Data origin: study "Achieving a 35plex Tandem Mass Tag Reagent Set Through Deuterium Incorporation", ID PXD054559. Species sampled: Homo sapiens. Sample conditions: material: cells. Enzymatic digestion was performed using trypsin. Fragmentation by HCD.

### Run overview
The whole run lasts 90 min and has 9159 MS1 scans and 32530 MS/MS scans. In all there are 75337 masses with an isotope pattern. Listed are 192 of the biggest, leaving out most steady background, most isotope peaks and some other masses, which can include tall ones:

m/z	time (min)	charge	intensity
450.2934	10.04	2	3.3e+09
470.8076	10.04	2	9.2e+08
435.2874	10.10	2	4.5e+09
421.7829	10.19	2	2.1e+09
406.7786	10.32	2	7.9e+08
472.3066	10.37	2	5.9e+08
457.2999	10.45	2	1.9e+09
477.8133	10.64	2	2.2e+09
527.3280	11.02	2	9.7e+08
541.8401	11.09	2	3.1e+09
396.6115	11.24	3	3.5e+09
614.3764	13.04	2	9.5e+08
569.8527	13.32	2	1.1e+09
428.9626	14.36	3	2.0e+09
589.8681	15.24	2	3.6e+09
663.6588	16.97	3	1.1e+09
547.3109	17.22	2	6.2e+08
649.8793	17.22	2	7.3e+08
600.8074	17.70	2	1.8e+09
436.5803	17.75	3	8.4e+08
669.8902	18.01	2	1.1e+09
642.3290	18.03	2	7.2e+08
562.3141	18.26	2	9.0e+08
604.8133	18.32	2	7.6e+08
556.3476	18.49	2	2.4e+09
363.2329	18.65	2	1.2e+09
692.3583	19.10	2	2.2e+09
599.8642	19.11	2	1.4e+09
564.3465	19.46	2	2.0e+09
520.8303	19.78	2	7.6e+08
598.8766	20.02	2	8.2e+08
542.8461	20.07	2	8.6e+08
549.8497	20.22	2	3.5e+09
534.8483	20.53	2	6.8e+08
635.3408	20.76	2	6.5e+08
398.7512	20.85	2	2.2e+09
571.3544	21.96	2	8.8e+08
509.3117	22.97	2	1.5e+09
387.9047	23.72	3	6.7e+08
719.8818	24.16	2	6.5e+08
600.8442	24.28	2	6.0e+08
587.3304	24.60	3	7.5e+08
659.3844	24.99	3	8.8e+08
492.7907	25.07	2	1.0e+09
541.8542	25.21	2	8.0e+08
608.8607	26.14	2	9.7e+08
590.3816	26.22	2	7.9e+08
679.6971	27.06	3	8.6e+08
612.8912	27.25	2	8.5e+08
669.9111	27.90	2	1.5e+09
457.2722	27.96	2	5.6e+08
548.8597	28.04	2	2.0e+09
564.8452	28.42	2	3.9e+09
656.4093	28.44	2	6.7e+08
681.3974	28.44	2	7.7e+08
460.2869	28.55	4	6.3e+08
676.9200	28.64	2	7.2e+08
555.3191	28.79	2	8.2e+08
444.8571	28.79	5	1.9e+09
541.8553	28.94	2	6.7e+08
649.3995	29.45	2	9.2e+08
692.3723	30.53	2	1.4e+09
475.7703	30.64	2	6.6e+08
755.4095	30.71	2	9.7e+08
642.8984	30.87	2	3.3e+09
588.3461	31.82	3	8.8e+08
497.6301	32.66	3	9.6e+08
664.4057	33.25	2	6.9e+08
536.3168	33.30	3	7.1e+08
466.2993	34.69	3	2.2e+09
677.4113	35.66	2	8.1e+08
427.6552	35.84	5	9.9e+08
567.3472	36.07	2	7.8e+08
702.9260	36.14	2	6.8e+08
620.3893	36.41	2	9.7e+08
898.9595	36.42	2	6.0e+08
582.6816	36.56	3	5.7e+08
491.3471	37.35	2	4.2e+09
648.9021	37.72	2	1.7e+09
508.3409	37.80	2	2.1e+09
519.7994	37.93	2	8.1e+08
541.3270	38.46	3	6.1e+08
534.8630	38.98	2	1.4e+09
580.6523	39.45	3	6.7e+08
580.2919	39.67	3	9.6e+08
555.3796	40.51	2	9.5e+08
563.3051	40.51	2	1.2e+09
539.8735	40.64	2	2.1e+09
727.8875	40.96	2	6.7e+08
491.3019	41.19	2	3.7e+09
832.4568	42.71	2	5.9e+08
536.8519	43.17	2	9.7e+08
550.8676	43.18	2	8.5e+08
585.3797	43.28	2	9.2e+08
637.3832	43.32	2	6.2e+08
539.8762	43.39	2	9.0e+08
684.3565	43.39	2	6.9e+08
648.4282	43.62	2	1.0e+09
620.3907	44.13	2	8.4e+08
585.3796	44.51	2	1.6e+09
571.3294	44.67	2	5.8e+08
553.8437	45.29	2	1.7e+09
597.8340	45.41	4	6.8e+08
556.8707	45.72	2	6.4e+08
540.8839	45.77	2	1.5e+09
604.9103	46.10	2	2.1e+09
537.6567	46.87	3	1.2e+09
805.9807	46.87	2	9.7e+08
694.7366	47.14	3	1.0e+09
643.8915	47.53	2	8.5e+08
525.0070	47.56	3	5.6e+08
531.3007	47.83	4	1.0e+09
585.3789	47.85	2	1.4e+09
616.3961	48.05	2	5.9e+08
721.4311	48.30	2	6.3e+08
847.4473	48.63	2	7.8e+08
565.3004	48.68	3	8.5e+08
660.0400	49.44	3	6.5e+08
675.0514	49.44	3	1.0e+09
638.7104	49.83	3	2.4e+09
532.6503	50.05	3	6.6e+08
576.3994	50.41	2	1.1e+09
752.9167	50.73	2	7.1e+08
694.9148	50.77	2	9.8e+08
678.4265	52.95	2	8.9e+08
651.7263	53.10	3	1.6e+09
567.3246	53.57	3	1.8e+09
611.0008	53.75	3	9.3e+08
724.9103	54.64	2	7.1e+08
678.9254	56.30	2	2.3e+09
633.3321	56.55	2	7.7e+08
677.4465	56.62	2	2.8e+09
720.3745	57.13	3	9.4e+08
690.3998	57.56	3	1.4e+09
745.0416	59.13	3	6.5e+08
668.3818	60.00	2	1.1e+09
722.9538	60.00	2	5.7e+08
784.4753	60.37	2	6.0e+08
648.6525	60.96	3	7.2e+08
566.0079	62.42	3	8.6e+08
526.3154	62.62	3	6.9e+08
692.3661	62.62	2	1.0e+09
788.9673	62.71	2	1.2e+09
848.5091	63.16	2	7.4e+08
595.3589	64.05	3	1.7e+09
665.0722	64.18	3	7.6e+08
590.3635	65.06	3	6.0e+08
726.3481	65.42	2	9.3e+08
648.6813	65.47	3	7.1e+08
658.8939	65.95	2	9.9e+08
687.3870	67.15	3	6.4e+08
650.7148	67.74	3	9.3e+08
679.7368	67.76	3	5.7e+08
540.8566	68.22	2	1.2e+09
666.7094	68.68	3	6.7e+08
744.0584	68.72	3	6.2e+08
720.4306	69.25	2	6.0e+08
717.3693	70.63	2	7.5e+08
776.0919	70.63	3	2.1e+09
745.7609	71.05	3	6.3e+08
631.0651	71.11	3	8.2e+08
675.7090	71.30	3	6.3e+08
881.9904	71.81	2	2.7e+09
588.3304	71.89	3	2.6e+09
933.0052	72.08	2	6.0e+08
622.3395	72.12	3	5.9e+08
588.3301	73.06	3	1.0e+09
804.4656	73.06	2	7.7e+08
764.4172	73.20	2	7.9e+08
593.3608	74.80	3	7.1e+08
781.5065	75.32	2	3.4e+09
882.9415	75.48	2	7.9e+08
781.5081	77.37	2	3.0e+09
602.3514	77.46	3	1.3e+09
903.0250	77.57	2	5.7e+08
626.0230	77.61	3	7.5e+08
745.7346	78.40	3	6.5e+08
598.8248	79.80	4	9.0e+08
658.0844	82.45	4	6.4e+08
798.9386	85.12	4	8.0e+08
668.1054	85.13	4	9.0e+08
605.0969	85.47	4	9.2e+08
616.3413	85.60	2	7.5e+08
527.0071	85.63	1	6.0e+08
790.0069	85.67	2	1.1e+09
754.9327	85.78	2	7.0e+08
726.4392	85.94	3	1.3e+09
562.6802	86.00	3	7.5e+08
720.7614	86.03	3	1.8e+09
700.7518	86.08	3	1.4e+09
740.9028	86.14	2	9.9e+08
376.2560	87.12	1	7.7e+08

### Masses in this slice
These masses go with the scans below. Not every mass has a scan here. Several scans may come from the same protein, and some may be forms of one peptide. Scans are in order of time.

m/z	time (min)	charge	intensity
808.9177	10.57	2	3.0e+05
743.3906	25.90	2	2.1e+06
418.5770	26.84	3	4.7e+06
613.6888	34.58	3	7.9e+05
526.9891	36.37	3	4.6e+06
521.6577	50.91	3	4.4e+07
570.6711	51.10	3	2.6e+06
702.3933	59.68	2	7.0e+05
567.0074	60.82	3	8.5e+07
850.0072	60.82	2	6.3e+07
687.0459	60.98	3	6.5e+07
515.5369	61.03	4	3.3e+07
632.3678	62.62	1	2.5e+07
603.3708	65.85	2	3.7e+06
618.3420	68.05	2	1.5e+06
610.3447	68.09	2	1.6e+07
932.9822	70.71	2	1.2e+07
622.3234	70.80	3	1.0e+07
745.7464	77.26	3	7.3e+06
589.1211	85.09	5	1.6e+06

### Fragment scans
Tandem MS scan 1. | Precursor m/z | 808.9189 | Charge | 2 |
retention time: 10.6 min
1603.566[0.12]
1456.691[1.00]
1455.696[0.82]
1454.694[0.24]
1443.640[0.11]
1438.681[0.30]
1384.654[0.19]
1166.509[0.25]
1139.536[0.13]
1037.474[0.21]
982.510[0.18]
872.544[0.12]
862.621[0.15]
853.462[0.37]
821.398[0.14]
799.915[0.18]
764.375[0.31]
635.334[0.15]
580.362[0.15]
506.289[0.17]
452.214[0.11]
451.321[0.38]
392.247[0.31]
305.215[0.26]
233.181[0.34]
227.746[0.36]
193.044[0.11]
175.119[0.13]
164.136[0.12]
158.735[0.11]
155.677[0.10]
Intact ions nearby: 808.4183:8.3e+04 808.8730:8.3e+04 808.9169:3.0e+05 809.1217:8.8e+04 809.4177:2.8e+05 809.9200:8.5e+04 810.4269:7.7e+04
Sequence: (+304.21)-SNEEGSEEK(+304.21)
How sure: 99%
Protein: 14-3-3 protein sigma (SFN, P31947)
Peak annotations:
- tag ion, 305.22
- b1+, 392.25
- y1+, 451.32
- b2+, 506.29
- y2+, 580.36
- b3+, 635.33
- b4+, 764.38
- p-H2O++, 799.92
- b5+, 821.40
- y5+, 853.46
- y6+, 982.51
- b7+, 1037.47
- b8+, 1166.51

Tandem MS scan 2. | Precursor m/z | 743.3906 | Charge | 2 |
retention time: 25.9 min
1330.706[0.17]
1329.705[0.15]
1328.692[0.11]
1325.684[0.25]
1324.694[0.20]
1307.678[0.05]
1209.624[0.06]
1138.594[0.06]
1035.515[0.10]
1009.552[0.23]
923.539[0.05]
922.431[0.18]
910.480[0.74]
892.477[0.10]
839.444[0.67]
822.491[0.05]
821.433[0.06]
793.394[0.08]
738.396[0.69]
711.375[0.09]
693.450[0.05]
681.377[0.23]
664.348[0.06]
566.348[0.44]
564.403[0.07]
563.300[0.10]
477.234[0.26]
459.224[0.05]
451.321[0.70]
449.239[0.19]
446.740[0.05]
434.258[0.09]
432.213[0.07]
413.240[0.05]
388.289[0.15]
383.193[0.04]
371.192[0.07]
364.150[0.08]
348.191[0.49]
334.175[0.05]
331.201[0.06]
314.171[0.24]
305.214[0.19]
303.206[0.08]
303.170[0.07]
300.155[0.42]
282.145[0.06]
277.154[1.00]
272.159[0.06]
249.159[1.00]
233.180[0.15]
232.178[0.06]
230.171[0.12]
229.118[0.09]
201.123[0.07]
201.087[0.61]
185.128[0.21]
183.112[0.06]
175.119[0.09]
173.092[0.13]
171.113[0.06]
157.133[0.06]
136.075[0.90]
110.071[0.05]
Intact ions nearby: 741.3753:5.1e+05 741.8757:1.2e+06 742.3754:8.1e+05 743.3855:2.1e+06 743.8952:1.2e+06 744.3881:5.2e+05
Sequence: YLAEVATGDDK(+304.21)
How sure: 99%
Protein: 14-3-3 protein sigma (SFN, P31947)
Peak annotations:
- immonium Y, 136.08
- LA-CO internal, 157.13
- VA internal, 171.11
- AT internal, 173.09
- LA internal, 185.13
- AE internal, 201.09
- EV-CO internal, 201.12
- EV internal, 229.12
- a2+, 249.16
- VAT internal, 272.16
- b2+, 277.15
- AEV-H2O internal, 282.15
- AEV internal, 300.16
- tag ion, 305.21
- LAE internal, 314.17
- b3+, 348.19
- AEVA internal, 371.19
- LAEV internal, 413.24
- y6-H2O++, 446.74
- a4+, 449.24
- y1+, 451.32
- b4-H2O+, 459.22
- b4+, 477.23
- y2+, 566.35
- y3-NH3+, 664.35
- y3+, 681.38
- y4+, 738.40
- y5-H2O+, 821.43
- y5+, 839.44
- y6-H2O+, 892.48
- y6+, 910.48
- y7+, 1009.55
- y8+, 1138.59
- y9+, 1209.62

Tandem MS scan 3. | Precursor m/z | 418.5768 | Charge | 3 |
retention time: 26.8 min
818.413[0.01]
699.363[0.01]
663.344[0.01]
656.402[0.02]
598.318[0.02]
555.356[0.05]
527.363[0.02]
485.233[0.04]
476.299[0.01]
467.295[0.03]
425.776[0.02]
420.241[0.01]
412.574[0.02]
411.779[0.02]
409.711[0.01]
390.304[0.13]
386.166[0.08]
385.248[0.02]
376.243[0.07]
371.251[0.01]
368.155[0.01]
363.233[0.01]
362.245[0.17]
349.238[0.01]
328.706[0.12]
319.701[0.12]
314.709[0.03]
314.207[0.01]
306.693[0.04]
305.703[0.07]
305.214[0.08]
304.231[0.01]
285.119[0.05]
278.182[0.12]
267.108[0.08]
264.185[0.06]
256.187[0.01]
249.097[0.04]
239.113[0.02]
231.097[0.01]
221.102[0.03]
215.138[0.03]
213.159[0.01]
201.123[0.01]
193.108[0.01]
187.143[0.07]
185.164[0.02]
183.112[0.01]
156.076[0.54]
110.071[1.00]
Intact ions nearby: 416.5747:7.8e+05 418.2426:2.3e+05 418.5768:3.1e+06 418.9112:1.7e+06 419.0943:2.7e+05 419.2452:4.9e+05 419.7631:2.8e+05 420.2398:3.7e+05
Sequence: (+304.21)-LHTLVTEH
How sure: 99%
Protein: Large ribosomal subunit protein mL45 (MRPL45, Q9BRJ2)
Peak annotations:
- immonium H, 110.07
- y1+, 156.08
- VT-H2O internal, 183.11
- LV-CO internal, 185.16
- TL-CO internal, 187.14
- VT internal, 201.12
- LV internal, 213.16
- TL internal, 215.14
- HT-H2O internal, 221.10
- TE internal, 231.10
- HT internal, 239.11
- y2-H2O+, 267.11
- b2++, 278.18
- y2+, 285.12
- tag ion, 305.21
- TLV internal, 314.21
- b3-H2O++, 319.70
- b3++, 328.71
- y3-H2O+, 368.16
- b4-H2O++, 376.24
- b4++, 385.25
- y3+, 386.17
- a1+, 390.30
- y7-H2O++, 409.71
- p-H2O+++, 412.57
- b5-H2O++, 425.78
- b6-H2O++, 476.30
- y4+, 485.23
- a2+, 527.36
- b2+, 555.36
- y5+, 598.32
- b3+, 656.40
- y6+, 699.36
- y7-H2O+, 818.41

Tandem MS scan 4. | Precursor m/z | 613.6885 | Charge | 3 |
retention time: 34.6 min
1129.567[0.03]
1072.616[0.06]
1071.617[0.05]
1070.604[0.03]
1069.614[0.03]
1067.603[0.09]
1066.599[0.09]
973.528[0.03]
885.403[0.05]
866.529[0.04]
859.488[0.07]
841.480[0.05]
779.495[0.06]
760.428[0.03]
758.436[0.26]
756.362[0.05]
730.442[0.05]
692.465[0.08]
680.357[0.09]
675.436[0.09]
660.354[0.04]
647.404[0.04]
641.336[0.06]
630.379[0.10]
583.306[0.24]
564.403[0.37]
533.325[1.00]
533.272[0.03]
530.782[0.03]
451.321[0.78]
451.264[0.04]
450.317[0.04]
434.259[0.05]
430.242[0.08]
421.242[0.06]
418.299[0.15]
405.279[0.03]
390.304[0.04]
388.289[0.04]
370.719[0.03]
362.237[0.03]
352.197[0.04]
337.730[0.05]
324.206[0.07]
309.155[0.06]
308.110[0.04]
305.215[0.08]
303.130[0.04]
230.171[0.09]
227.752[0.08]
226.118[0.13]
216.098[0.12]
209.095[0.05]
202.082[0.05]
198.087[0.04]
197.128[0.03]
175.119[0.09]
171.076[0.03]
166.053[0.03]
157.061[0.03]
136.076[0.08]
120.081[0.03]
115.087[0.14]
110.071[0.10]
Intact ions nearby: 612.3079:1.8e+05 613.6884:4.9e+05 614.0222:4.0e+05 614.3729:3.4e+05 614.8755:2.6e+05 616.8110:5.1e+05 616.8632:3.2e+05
Sequence: (+304.21)-LDPQTNSSQIK(+304.21)
How sure: 99%
Protein: Receptor-type tyrosine-protein phosphatase mu (PTPRM, P28827) (or a close relative)
Peak annotations:
- TN-H2O internal, 198.09
- NS internal, 202.08
- TN internal, 216.10
- PQ internal, 226.12
- TNS internal, 303.13
- tag ion, 305.22
- a1+, 390.30
- b1+, 418.30
- y1+, 451.32
- b2+, 533.33
- y2+, 564.40
- b3+, 630.38
- y3-NH3+, 675.44
- y3+, 692.47
- a4+, 730.44
- b4+, 758.44
- y4+, 779.50
- b5-H2O+, 841.48
- b5+, 859.49
- y5+, 866.53
- b6+, 973.53

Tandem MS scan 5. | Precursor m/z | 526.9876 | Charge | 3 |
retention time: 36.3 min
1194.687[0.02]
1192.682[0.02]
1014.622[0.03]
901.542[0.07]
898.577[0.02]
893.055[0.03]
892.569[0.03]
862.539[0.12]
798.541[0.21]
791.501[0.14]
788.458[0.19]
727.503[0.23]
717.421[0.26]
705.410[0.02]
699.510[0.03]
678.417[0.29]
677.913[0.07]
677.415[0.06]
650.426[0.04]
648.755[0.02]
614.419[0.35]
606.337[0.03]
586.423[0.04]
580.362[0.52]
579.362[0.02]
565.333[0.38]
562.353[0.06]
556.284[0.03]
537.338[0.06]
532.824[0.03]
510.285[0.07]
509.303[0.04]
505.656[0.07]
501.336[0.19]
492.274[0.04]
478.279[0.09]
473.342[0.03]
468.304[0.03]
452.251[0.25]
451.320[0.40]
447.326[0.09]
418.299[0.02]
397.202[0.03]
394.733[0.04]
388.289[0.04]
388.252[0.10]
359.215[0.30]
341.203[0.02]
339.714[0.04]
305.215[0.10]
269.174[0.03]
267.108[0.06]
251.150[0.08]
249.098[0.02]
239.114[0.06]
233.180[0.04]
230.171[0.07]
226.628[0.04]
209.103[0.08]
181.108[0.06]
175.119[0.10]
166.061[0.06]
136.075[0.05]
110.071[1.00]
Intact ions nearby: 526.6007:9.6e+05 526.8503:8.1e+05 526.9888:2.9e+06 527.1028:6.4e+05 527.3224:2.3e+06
Sequence: (+304.21)-M(+15.99)ILLAHEK(+304.21)
How sure: 99%
Protein: tRNA-dihydrouridine(16/17) synthase [NAD(P)(+)]-like (DUS1L, Q6P1R4)
Peak annotations:
- immonium H, 110.07
- AH-CO internal, 181.11
- AH internal, 209.10
- HE-CO internal, 239.11
- HE-H2O internal, 249.10
- HE internal, 267.11
- tag ion, 305.22
- y3++, 359.22
- y4++, 394.73
- y1+, 451.32
- b1+, 452.25
- b2-CH4SO+, 501.34
- p-CH4SO+++, 505.66
- a2+, 537.34
- y2-H2O+, 562.35
- b2+, 565.33
- y2+, 580.36
- b3-CH4SO+, 614.42
- a3+, 650.43
- b3+, 678.42
- y3+, 717.42
- b4-CH4SO+, 727.50
- y4+, 788.46
- b4+, 791.50
- b5-CH4SO+, 798.54
- b5+, 862.54
- y5+, 901.54
- y6+, 1014.62

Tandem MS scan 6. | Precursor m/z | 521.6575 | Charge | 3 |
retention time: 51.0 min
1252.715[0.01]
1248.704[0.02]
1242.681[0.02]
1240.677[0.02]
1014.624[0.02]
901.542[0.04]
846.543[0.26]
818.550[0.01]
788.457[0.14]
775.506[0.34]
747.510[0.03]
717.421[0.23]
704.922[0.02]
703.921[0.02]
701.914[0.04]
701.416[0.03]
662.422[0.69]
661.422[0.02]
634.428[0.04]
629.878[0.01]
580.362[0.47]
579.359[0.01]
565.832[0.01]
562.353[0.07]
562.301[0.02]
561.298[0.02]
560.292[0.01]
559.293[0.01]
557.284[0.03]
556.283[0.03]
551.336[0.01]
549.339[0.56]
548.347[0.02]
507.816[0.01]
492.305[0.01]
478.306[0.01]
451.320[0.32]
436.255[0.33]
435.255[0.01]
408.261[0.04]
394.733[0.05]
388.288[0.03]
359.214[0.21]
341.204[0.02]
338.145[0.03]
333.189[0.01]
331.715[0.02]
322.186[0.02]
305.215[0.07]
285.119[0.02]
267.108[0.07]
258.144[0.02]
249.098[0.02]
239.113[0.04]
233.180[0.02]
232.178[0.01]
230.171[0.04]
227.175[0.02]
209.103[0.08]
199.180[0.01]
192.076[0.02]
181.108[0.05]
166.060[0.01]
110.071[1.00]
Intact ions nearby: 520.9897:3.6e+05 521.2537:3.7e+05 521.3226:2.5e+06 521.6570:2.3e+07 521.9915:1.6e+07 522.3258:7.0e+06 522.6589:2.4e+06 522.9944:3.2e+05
Compared with scan 5, this peptide measures about 15.99 Da lighter. Shared peaks include that scan's y1+, y2+, y3+, y3++, y4+, y4++, y5+ and y6+. Shifted by that mass: scan 5's b1+ to 436.26, b2+ to 549.34, b3+ to 662.42, b4+ to 775.51, b5+ to 846.54.
Sequence: (+304.21)-MILLAHEK(+304.21)
How sure: 99%
Protein: tRNA-dihydrouridine(16/17) synthase [NAD(P)(+)]-like (DUS1L, Q6P1R4)
Peak annotations:
- immonium H, 110.07
- AH-CO internal, 181.11
- IL-CO internal, 199.18
- AH internal, 209.10
- IL internal, 227.18
- HE-CO internal, 239.11
- HE-H2O internal, 249.10
- HE internal, 267.11
- tag ion, 305.22
- LAH internal, 322.19
- AHE internal, 338.15
- y3++, 359.21
- y4++, 394.73
- a1+, 408.26
- b1+, 436.26
- y1+, 451.32
- b6++, 492.31
- y6++, 507.82
- b2+, 549.34
- y2-H2O+, 562.35
- y2+, 580.36
- a3+, 634.43
- b3+, 662.42
- y3+, 717.42
- a4+, 747.51
- b4+, 775.51
- y4+, 788.46
- a5+, 818.55
- b5+, 846.54
- y5+, 901.54
- y6+, 1014.62

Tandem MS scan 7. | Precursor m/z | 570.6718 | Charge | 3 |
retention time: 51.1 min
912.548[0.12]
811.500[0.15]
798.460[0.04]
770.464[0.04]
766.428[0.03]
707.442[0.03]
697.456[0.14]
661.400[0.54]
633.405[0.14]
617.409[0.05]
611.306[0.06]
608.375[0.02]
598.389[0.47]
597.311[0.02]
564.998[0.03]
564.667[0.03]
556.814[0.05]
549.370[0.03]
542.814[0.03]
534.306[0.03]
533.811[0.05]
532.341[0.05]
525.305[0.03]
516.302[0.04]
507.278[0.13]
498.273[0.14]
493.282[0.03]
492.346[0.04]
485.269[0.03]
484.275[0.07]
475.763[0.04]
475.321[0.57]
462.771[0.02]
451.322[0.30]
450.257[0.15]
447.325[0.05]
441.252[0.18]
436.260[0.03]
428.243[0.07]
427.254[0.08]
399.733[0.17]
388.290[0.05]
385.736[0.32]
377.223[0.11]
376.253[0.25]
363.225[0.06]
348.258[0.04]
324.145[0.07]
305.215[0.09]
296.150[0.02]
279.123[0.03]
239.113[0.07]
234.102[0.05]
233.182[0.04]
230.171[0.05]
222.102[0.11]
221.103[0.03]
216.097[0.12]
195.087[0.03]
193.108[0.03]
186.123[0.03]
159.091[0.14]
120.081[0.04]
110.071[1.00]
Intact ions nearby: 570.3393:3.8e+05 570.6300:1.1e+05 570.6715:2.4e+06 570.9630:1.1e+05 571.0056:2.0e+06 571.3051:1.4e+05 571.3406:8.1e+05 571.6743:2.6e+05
Sequence: (+304.21)-AVWHTNVFK(+304.21)
How sure: 99%
Protein: SHC SH2 domain-binding protein 1 (SHCBP1, Q8NEM2)
Peak annotations:
- immonium H, 110.07
- immonium F, 120.08
- immonium W, 159.09
- TN internal, 216.10
- HT-H2O internal, 221.10
- HT internal, 239.11
- WH-CO internal, 296.15
- tag ion, 305.22
- WH internal, 324.15
- a1+, 348.26
- b1+, 376.25
- b4++, 399.73
- b5-H2O++, 441.25
- a2+, 447.33
- b5++, 450.26
- y1+, 451.32
- b2+, 475.32
- b6-H2O++, 498.27
- b6++, 507.28
- y6-H2O++, 516.30
- y6++, 525.31
- b7++, 556.81
- p-H2O+++, 564.67
- p-NH3+++, 565.00
- y2+, 598.39
- a3+, 633.41
- b3+, 661.40
- y3+, 697.46
- a4+, 770.46
- b4+, 798.46
- y4+, 811.50
- y5+, 912.55

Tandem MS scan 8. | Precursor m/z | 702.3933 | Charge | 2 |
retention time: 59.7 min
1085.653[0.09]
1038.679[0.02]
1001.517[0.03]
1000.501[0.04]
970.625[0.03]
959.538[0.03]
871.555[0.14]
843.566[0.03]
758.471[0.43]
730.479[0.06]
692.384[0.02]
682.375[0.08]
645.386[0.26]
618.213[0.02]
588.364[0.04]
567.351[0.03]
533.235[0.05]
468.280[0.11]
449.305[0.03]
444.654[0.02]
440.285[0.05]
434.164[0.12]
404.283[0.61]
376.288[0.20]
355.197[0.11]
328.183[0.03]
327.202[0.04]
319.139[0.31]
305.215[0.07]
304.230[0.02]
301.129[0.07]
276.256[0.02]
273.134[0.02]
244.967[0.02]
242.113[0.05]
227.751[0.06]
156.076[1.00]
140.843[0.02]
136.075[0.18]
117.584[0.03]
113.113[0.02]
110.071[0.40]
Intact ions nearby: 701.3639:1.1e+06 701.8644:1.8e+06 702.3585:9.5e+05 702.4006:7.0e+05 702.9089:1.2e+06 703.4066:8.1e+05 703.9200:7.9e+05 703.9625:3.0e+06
Sequence: (+304.21)-VPSGLIVDYH
How sure: 99%
Protein: SHC SH2 domain-binding protein 1 (SHCBP1, Q8NEM2)
Peak annotations:
- immonium H, 110.07
- immonium Y, 136.08
- y1+, 156.08
- PSG internal, 242.11
- y2-H2O+, 301.13
- tag ion, 305.22
- y2+, 319.14
- IVD internal, 328.18
- PSGL internal, 355.20
- a1+, 376.29
- b1+, 404.28
- y3+, 434.16
- PSGLI internal, 468.28
- y4+, 533.24
- PSGLIV internal, 567.35
- b3+, 588.36
- b4+, 645.39
- a5+, 730.48
- b5+, 758.47
- a6+, 843.57
- b6+, 871.56
- b7+, 970.63
- y9+, 1000.50
- b8+, 1085.65

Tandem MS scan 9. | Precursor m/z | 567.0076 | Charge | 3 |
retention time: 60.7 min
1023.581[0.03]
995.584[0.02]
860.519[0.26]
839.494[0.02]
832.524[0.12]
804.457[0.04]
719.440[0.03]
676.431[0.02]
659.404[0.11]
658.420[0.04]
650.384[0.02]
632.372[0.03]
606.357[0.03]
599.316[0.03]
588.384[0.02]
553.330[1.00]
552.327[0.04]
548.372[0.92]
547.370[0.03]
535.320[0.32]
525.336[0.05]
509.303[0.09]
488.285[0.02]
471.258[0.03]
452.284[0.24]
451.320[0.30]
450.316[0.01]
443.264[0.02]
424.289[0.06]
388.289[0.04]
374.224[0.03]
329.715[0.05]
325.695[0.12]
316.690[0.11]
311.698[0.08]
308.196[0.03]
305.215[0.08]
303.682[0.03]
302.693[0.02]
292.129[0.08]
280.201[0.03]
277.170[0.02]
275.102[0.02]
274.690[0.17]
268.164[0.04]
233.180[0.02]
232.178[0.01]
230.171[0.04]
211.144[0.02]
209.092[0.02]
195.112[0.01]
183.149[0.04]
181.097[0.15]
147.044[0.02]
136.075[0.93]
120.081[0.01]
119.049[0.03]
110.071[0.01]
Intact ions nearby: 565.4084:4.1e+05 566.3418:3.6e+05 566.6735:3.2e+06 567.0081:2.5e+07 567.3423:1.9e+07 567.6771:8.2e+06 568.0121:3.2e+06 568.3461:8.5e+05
Sequence: (+304.21)-FTPPIYQPK(+304.21)
How sure: 99%
Protein: Large ribosomal subunit protein mL45 (MRPL45, Q9BRJ2)
Peak annotations:
- immonium F, 120.08
- immonium Y, 136.08
- PI-CO internal, 183.15
- PP internal, 195.11
- PI internal, 211.14
- y2++, 274.69
- YQ internal, 292.13
- tag ion, 305.22
- PPI internal, 308.20
- a1+, 424.29
- y1+, 451.32
- b1+, 452.28
- PPIY internal, 471.26
- a2+, 525.34
- b2-H2O+, 535.32
- y2+, 548.37
- b2+, 553.33
- PPIYQ internal, 599.32
- b3-H2O+, 632.37
- b3+, 650.38
- y3-H2O+, 658.42
- y3-NH3+, 659.40
- y3+, 676.43
- a5+, 832.52
- y4+, 839.49
- b5+, 860.52
- a6+, 995.58
- b6+, 1023.58

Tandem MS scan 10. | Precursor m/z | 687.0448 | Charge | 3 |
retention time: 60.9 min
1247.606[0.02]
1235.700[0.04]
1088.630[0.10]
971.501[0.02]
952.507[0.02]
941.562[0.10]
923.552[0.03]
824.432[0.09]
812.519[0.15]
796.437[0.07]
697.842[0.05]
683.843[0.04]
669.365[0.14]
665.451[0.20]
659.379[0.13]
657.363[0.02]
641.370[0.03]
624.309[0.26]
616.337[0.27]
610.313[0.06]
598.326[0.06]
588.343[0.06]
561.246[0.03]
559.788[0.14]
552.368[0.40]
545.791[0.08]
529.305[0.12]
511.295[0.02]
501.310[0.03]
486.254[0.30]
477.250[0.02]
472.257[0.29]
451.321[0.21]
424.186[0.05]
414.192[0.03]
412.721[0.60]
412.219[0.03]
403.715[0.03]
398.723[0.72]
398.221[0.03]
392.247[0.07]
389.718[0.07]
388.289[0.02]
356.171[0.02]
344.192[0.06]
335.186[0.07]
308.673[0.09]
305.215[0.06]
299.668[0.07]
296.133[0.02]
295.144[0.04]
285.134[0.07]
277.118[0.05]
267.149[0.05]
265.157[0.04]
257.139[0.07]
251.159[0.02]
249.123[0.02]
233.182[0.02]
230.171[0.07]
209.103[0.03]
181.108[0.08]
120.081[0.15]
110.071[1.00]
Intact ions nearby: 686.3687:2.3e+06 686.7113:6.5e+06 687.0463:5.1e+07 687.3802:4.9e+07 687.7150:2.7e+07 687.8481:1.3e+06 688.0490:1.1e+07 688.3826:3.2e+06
Sequence: (+304.21)-SHSAHFFEFLTK(+304.21)
How sure: 99%
Protein: D-dopachrome decarboxylase (DDT, P30046) (or a close relative)
Peak annotations:
- immonium H, 110.07
- immonium F, 120.08
- AH-CO internal, 181.11
- AH internal, 209.10
- FE-CO internal, 249.12
- HF-CO internal, 257.14
- b2++, 265.16
- FF-CO internal, 267.15
- FE internal, 277.12
- HF internal, 285.13
- FF internal, 295.14
- HSA internal, 296.13
- b3-H2O++, 299.67
- tag ion, 305.22
- b3++, 308.67
- b4-H2O++, 335.19
- b4++, 344.19
- AHF internal, 356.17
- b1+, 392.25
- b5-H2O++, 403.72
- b5++, 412.72
- FFE internal, 424.19
- y1+, 451.32
- b6-H2O++, 477.25
- b6++, 486.25
- a2+, 501.31
- b2-H2O+, 511.30
- b2+, 529.31
- y2+, 552.37
- b7++, 559.79
- HFFE internal, 561.25
- a3+, 588.34
- b3-H2O+, 598.33
- b3+, 616.34
- b8++, 624.31
- y3+, 665.45
- b4-H2O+, 669.37
- b9++, 697.84
- a5+, 796.44
- y4+, 812.52
- b5+, 824.43
- y5-H2O+, 923.55
- y5+, 941.56
- b6+, 971.50
- y6+, 1088.63
- y7+, 1235.70
- b8+, 1247.61

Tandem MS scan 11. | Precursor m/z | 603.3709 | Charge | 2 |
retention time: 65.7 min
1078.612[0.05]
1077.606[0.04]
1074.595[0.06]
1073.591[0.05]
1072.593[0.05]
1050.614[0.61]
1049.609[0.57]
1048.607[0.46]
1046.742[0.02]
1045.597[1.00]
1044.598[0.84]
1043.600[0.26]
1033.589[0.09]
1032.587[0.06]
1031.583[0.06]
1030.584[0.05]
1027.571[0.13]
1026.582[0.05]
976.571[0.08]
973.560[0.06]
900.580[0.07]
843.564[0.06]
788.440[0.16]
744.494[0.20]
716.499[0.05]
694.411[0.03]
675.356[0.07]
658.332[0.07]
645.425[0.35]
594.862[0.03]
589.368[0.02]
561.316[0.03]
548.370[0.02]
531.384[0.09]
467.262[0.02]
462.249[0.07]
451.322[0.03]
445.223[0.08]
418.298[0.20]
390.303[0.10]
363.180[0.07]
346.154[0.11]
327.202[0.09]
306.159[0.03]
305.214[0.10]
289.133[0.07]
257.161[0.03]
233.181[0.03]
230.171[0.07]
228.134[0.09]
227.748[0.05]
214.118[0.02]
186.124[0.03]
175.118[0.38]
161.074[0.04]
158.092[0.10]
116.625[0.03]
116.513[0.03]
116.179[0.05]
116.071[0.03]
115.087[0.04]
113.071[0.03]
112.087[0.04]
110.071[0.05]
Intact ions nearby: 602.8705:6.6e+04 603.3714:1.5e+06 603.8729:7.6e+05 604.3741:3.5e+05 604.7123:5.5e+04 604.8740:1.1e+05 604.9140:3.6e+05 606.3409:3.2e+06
Sequence: (+304.21)-ILNVVGMR
How sure: 99%
Protein: Integrator complex subunit 10 (INTS10, Q9NVR2)
Peak annotations:
- immonium R-NH3, 112.09
- y1-NH3+, 158.09
- y1+, 175.12
- y2-NH3+, 289.13
- tag ion, 305.21
- y2+, 306.16
- LNV internal, 327.20
- y3-NH3+, 346.15
- y3+, 363.18
- a1+, 390.30
- b1+, 418.30
- y4-NH3+, 445.22
- y4+, 462.25
- b2+, 531.38
- y5+, 561.32
- p-NH3++, 594.86
- b3+, 645.43
- y6-NH3+, 658.33
- y6+, 675.36
- a4+, 716.50
- b4+, 744.49
- y7+, 788.44
- b5+, 843.56
- b6+, 900.58

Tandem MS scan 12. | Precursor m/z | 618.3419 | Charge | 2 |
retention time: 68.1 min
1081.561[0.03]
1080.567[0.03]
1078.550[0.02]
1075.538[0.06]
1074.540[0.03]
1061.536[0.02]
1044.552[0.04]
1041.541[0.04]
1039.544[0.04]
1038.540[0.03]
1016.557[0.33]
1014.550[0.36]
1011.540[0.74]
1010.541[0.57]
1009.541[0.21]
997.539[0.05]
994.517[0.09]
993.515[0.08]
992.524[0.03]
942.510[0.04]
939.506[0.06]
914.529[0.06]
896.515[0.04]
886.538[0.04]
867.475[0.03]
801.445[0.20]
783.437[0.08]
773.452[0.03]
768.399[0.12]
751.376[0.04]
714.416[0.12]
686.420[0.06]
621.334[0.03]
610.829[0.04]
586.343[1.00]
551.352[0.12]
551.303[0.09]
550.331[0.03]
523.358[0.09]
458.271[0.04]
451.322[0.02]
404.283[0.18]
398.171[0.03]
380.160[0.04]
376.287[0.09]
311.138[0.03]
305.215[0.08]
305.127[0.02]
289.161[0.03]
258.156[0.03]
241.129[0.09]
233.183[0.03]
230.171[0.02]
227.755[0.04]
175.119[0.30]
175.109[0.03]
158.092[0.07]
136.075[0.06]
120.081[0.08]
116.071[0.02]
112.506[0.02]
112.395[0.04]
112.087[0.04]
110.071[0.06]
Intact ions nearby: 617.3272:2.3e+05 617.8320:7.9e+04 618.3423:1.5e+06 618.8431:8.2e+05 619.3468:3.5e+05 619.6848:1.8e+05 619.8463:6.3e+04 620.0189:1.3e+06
Sequence: (+304.21)-VFYSLM(+15.99)R
How sure: 99%
Protein: Epoxide hydrolase 1 (EPHX1, P07099)
Peak annotations:
- immonium R-NH3, 112.09
- immonium F, 120.08
- immonium Y, 136.08
- y1-NH3+, 158.09
- y1+, 175.12
- y2-CH4SO+, 258.16
- y2-NH3+, 305.13
- tag ion, 305.22
- a1+, 376.29
- FYS-H2O internal, 380.16
- FYS internal, 398.17
- b1+, 404.28
- y4-CH4SO+, 458.27
- a2+, 523.36
- b2+, 551.35
- p-CH4SO++, 586.34
- y5-CH4SO+, 621.33
- a3+, 686.42
- b3+, 714.42
- y6-CH4SO+, 768.40
- a4+, 773.45
- b4-H2O+, 783.44
- b4+, 801.45
- a5+, 886.54
- b5-H2O+, 896.52
- b5+, 914.53

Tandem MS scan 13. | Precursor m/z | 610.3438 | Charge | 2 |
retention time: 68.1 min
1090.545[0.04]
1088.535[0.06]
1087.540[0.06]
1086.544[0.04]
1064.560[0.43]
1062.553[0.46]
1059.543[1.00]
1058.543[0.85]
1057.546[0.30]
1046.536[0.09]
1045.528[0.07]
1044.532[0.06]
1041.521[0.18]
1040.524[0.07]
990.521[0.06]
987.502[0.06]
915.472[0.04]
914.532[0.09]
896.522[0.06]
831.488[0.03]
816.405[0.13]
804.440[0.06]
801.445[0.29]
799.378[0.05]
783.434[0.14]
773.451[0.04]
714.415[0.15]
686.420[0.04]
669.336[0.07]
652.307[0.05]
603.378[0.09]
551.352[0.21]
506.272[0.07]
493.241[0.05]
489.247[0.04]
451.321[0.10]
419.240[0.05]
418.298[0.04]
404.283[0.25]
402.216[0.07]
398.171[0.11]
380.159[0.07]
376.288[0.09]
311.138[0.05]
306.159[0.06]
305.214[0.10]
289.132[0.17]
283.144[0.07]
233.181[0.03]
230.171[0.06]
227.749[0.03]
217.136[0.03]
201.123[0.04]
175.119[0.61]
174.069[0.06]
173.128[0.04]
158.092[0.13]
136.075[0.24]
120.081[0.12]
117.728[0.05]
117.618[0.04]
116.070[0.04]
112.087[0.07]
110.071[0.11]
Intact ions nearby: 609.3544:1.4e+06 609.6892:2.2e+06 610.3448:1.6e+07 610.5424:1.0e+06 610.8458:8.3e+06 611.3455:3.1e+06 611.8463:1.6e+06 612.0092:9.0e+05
Compared with scan 12, the neutral mass is about 16.00 Da lighter. Shared peaks include scan 12's b1+, b2+, b3+, b4+, b5+ and y1+.
Sequence: (+304.21)-VFYSLMR
How sure: 99%
Protein: Epoxide hydrolase 1 (EPHX1, P07099)
Peak annotations:
- immonium R-NH3, 112.09
- immonium F, 120.08
- immonium Y, 136.08
- y1-NH3+, 158.09
- y1+, 175.12
- y2-NH3+, 289.13
- tag ion, 305.21
- y2+, 306.16
- a1+, 376.29
- FYS-H2O internal, 380.16
- FYS internal, 398.17
- y3-NH3+, 402.22
- b1+, 404.28
- y3+, 419.24
- y4-NH3+, 489.25
- y4+, 506.27
- b2+, 551.35
- y5-NH3+, 652.31
- y5+, 669.34
- a3+, 686.42
- b3+, 714.42
- a4+, 773.45
- b4-H2O+, 783.43
- y6-NH3+, 799.38
- b4+, 801.45
- y6+, 816.41
- b5-H2O+, 896.52
- b5+, 914.53

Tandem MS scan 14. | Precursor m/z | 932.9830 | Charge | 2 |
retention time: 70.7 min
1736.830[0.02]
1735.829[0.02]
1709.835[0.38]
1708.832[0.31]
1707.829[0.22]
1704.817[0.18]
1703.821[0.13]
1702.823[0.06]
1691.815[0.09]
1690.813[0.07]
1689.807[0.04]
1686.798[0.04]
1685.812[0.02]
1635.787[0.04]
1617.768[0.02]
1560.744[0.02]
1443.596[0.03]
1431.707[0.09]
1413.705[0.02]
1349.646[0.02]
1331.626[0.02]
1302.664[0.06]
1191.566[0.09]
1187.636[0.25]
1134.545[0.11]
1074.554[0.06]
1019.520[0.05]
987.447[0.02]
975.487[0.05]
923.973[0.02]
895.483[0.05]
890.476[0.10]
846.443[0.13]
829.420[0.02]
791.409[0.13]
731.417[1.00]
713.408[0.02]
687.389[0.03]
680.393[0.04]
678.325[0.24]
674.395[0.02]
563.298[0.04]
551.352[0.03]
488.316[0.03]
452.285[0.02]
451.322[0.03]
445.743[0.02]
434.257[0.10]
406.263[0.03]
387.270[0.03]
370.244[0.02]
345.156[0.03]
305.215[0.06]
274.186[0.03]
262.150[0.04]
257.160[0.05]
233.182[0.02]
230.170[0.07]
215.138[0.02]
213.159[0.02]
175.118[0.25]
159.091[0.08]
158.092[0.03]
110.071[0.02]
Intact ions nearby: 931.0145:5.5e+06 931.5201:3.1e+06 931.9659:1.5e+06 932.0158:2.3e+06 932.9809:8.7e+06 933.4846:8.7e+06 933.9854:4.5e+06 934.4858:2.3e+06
Sequence: (+304.21)-EEDIVEDGWTIVR
How sure: 99%
Protein: Pre-rRNA-processing protein TSR2 homolog (TSR2, Q969E8)
Peak annotations:
- y1-NH3+, 158.09
- immonium W, 159.09
- y1+, 175.12
- IV internal, 213.16
- TI internal, 215.14
- y2-NH3+, 257.16
- y2+, 274.19
- tag ion, 305.22
- GWT internal, 345.16
- y3-NH3+, 370.24
- y3+, 387.27
- a1+, 406.26
- b1+, 434.26
- y4+, 488.32
- b2+, 563.30
- y5+, 674.40
- b3+, 678.33
- y6-H2O+, 713.41
- y6+, 731.42
- b4+, 791.41
- y7-NH3+, 829.42
- y7+, 846.44
- b5+, 890.48
- p-H2O++, 923.97
- y8+, 975.49
- b6+, 1019.52
- y9+, 1074.55
- b7+, 1134.55
- y10+, 1187.64
- b8+, 1191.57
- y11+, 1302.66
- y12-H2O+, 1413.71
- y12+, 1431.71

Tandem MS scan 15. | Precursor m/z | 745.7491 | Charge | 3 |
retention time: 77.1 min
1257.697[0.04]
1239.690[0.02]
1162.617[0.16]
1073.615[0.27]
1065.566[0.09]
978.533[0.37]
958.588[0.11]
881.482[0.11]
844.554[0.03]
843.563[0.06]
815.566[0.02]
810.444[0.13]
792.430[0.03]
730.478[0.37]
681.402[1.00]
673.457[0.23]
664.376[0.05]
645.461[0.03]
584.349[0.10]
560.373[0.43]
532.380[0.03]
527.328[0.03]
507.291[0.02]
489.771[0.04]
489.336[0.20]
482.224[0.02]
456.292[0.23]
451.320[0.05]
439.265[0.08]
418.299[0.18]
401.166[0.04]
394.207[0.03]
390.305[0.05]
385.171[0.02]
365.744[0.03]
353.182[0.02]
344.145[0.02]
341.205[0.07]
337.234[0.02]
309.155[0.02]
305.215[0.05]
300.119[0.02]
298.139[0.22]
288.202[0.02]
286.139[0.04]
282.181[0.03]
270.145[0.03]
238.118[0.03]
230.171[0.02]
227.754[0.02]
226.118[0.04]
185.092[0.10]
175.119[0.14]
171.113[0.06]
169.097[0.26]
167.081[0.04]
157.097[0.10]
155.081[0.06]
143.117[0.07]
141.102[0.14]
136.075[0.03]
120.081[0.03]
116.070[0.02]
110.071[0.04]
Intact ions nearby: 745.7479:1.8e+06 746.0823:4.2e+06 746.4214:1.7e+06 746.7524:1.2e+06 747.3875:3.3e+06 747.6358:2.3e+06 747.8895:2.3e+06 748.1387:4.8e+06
Sequence: (+304.21)-LAALGLDDPSPAEPGAPALR
How sure: 99%
Protein: RNA-binding E3 ubiquitin-protein ligase MEX3C (MEX3C, Q5U5Q3)
Peak annotations:
- PA-CO internal, 141.10
- LG-CO internal, 143.12
- PG internal, 155.08
- PS-CO internal, 157.10
- PS-H2O internal, 167.08
- PA internal, 169.10
- LG internal, 171.11
- y1+, 175.12
- PS internal, 185.09
- PGA internal, 226.12
- PAL internal, 282.18
- GLD internal, 286.14
- y2+, 288.20
- PAE internal, 298.14
- DPS internal, 300.12
- tag ion, 305.22
- y7++, 341.21
- LDD internal, 344.15
- PSPA internal, 353.18
- SPAE internal, 385.17
- a1+, 390.31
- PGAPA internal, 394.21
- GLDD internal, 401.17
- b1+, 418.30
- y4-NH3+, 439.27
- y4+, 456.29
- PSPAE internal, 482.22
- b2+, 489.34
- y10++, 489.77
- PGAPAL internal, 507.29
- y5+, 527.33
- a3+, 532.38
- b3+, 560.37
- y6+, 584.35
- a4+, 645.46
- y7-NH3+, 664.38
- b4+, 673.46
- y7+, 681.40
- b5+, 730.48
- y8-H2O+, 792.43
- y8+, 810.44
- a6+, 815.57
- b6+, 843.56
- y9+, 881.48
- b7+, 958.59
- y10+, 978.53
- y11+, 1065.57
- b8+, 1073.62
- y12+, 1162.62
- b10-H2O+, 1239.69
- b10+, 1257.70

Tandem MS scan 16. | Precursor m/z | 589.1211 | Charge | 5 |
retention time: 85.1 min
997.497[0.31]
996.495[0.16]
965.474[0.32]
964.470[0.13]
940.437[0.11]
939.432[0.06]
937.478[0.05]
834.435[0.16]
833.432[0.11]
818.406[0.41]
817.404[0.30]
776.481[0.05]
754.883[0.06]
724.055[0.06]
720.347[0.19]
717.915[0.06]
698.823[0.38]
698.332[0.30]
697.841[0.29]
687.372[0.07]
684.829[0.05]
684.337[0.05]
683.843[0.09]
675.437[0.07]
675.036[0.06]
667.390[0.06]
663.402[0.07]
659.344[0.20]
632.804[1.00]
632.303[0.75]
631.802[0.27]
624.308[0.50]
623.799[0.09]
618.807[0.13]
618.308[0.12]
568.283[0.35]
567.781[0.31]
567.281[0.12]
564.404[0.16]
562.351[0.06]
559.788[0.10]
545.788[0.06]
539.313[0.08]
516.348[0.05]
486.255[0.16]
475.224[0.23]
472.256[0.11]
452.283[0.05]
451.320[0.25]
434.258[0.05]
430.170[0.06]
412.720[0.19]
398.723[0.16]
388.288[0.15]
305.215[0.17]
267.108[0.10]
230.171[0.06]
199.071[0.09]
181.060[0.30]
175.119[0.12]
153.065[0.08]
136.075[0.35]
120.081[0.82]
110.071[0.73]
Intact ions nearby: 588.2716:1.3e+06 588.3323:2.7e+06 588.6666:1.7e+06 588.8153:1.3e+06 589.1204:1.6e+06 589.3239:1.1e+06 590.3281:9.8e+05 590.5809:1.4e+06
Compared with scan 10, this peptide measures about 882.46 Da heavier. The peaks in common include that scan's b5++, b6++, b7++, b8++ and b9++.
Sequence: (+304.21)-SHSAHFFEFLTK(+304.21)ELALGQDR
How sure: 99%
Protein: D-dopachrome decarboxylase (DDT, P30046) (or a close relative)
Peak annotations:
- immonium H, 110.07
- immonium F, 120.08
- y1+, 175.12
- tag ion, 305.22
- b5++, 412.72
- y4+, 475.22
- b6++, 486.26
- b7++, 559.79
- b8++, 624.31
- y6+, 659.34
- TK(+304.21)E internal, 663.40
- y9++, 667.39
- K(+304.21)EL internal, 675.44
- b4+, 687.37
- b9++, 697.84
- y10++, 717.92
- b13+++, 724.06
- LTK(+304.21)E internal, 776.48

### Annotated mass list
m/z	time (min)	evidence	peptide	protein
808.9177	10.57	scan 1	(+304.21)-SNEEGSEEK(+304.21)	SFN
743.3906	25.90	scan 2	YLAEVATGDDK(+304.21)	SFN
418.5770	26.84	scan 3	(+304.21)-LHTLVTEH	MRPL45
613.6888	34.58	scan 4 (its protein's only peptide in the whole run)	(+304.21)-LDPQTNSSQIK(+304.21)	PTPRM (or a close relative) (rests on one peptide)
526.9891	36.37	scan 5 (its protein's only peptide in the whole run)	(+304.21)-M(+15.99)ILLAHEK(+304.21)	DUS1L (rests on one peptide)
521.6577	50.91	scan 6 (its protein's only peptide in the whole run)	(+304.21)-MILLAHEK(+304.21)	DUS1L (rests on one peptide)
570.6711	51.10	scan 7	(+304.21)-AVWHTNVFK(+304.21)	SHCBP1
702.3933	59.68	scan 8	(+304.21)-VPSGLIVDYH	SHCBP1
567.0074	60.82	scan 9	(+304.21)-FTPPIYQPK(+304.21)	MRPL45
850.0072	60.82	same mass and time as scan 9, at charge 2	(+304.21)-FTPPIYQPK(+304.21)	MRPL45
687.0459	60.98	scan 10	(+304.21)-SHSAHFFEFLTK(+304.21)	DDT (or a close relative)
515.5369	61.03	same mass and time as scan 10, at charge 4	(+304.21)-SHSAHFFEFLTK(+304.21)	DDT (or a close relative)
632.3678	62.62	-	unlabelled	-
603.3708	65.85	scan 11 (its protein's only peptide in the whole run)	(+304.21)-ILNVVGMR	INTS10 (rests on one peptide)
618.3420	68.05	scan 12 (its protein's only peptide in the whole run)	(+304.21)-VFYSLM(+15.99)R	EPHX1 (rests on one peptide)
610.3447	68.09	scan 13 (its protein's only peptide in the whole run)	(+304.21)-VFYSLMR	EPHX1 (rests on one peptide)
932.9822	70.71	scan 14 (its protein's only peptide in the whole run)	(+304.21)-EEDIVEDGWTIVR	TSR2 (rests on one peptide)
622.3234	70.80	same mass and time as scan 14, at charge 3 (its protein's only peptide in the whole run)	(+304.21)-EEDIVEDGWTIVR	TSR2 (rests on one peptide)
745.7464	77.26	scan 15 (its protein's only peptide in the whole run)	(+304.21)-LAALGLDDPSPAEPGAPALR	MEX3C (rests on one peptide)
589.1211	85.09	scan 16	(+304.21)-SHSAHFFEFLTK(+304.21)ELALGQDR	DDT (or a close relative)

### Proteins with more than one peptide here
- Scans 1 and 2: 2 peptides of 14-3-3 protein sigma (SFN, P31947). These scans cover residues 69-77 and 130-140 of its 248 residues.
- Scans 3 and 9: 2 peptides of Large ribosomal subunit protein mL45 (MRPL45, Q9BRJ2). These scans cover residues 41-49 and 160-167 of its 306 residues.
- Scans 7 and 8: 2 peptides of SHC SH2 domain-binding protein 1 (SHCBP1, Q8NEM2). These scans cover residues 117-125 and 239-248 of its 672 residues.
- Scans 10 and 16: 2 peptides of D-dopachrome decarboxylase (DDT, P30046). These scans cover residues 76-95 of its 118 residues. Each could also come from a close relative.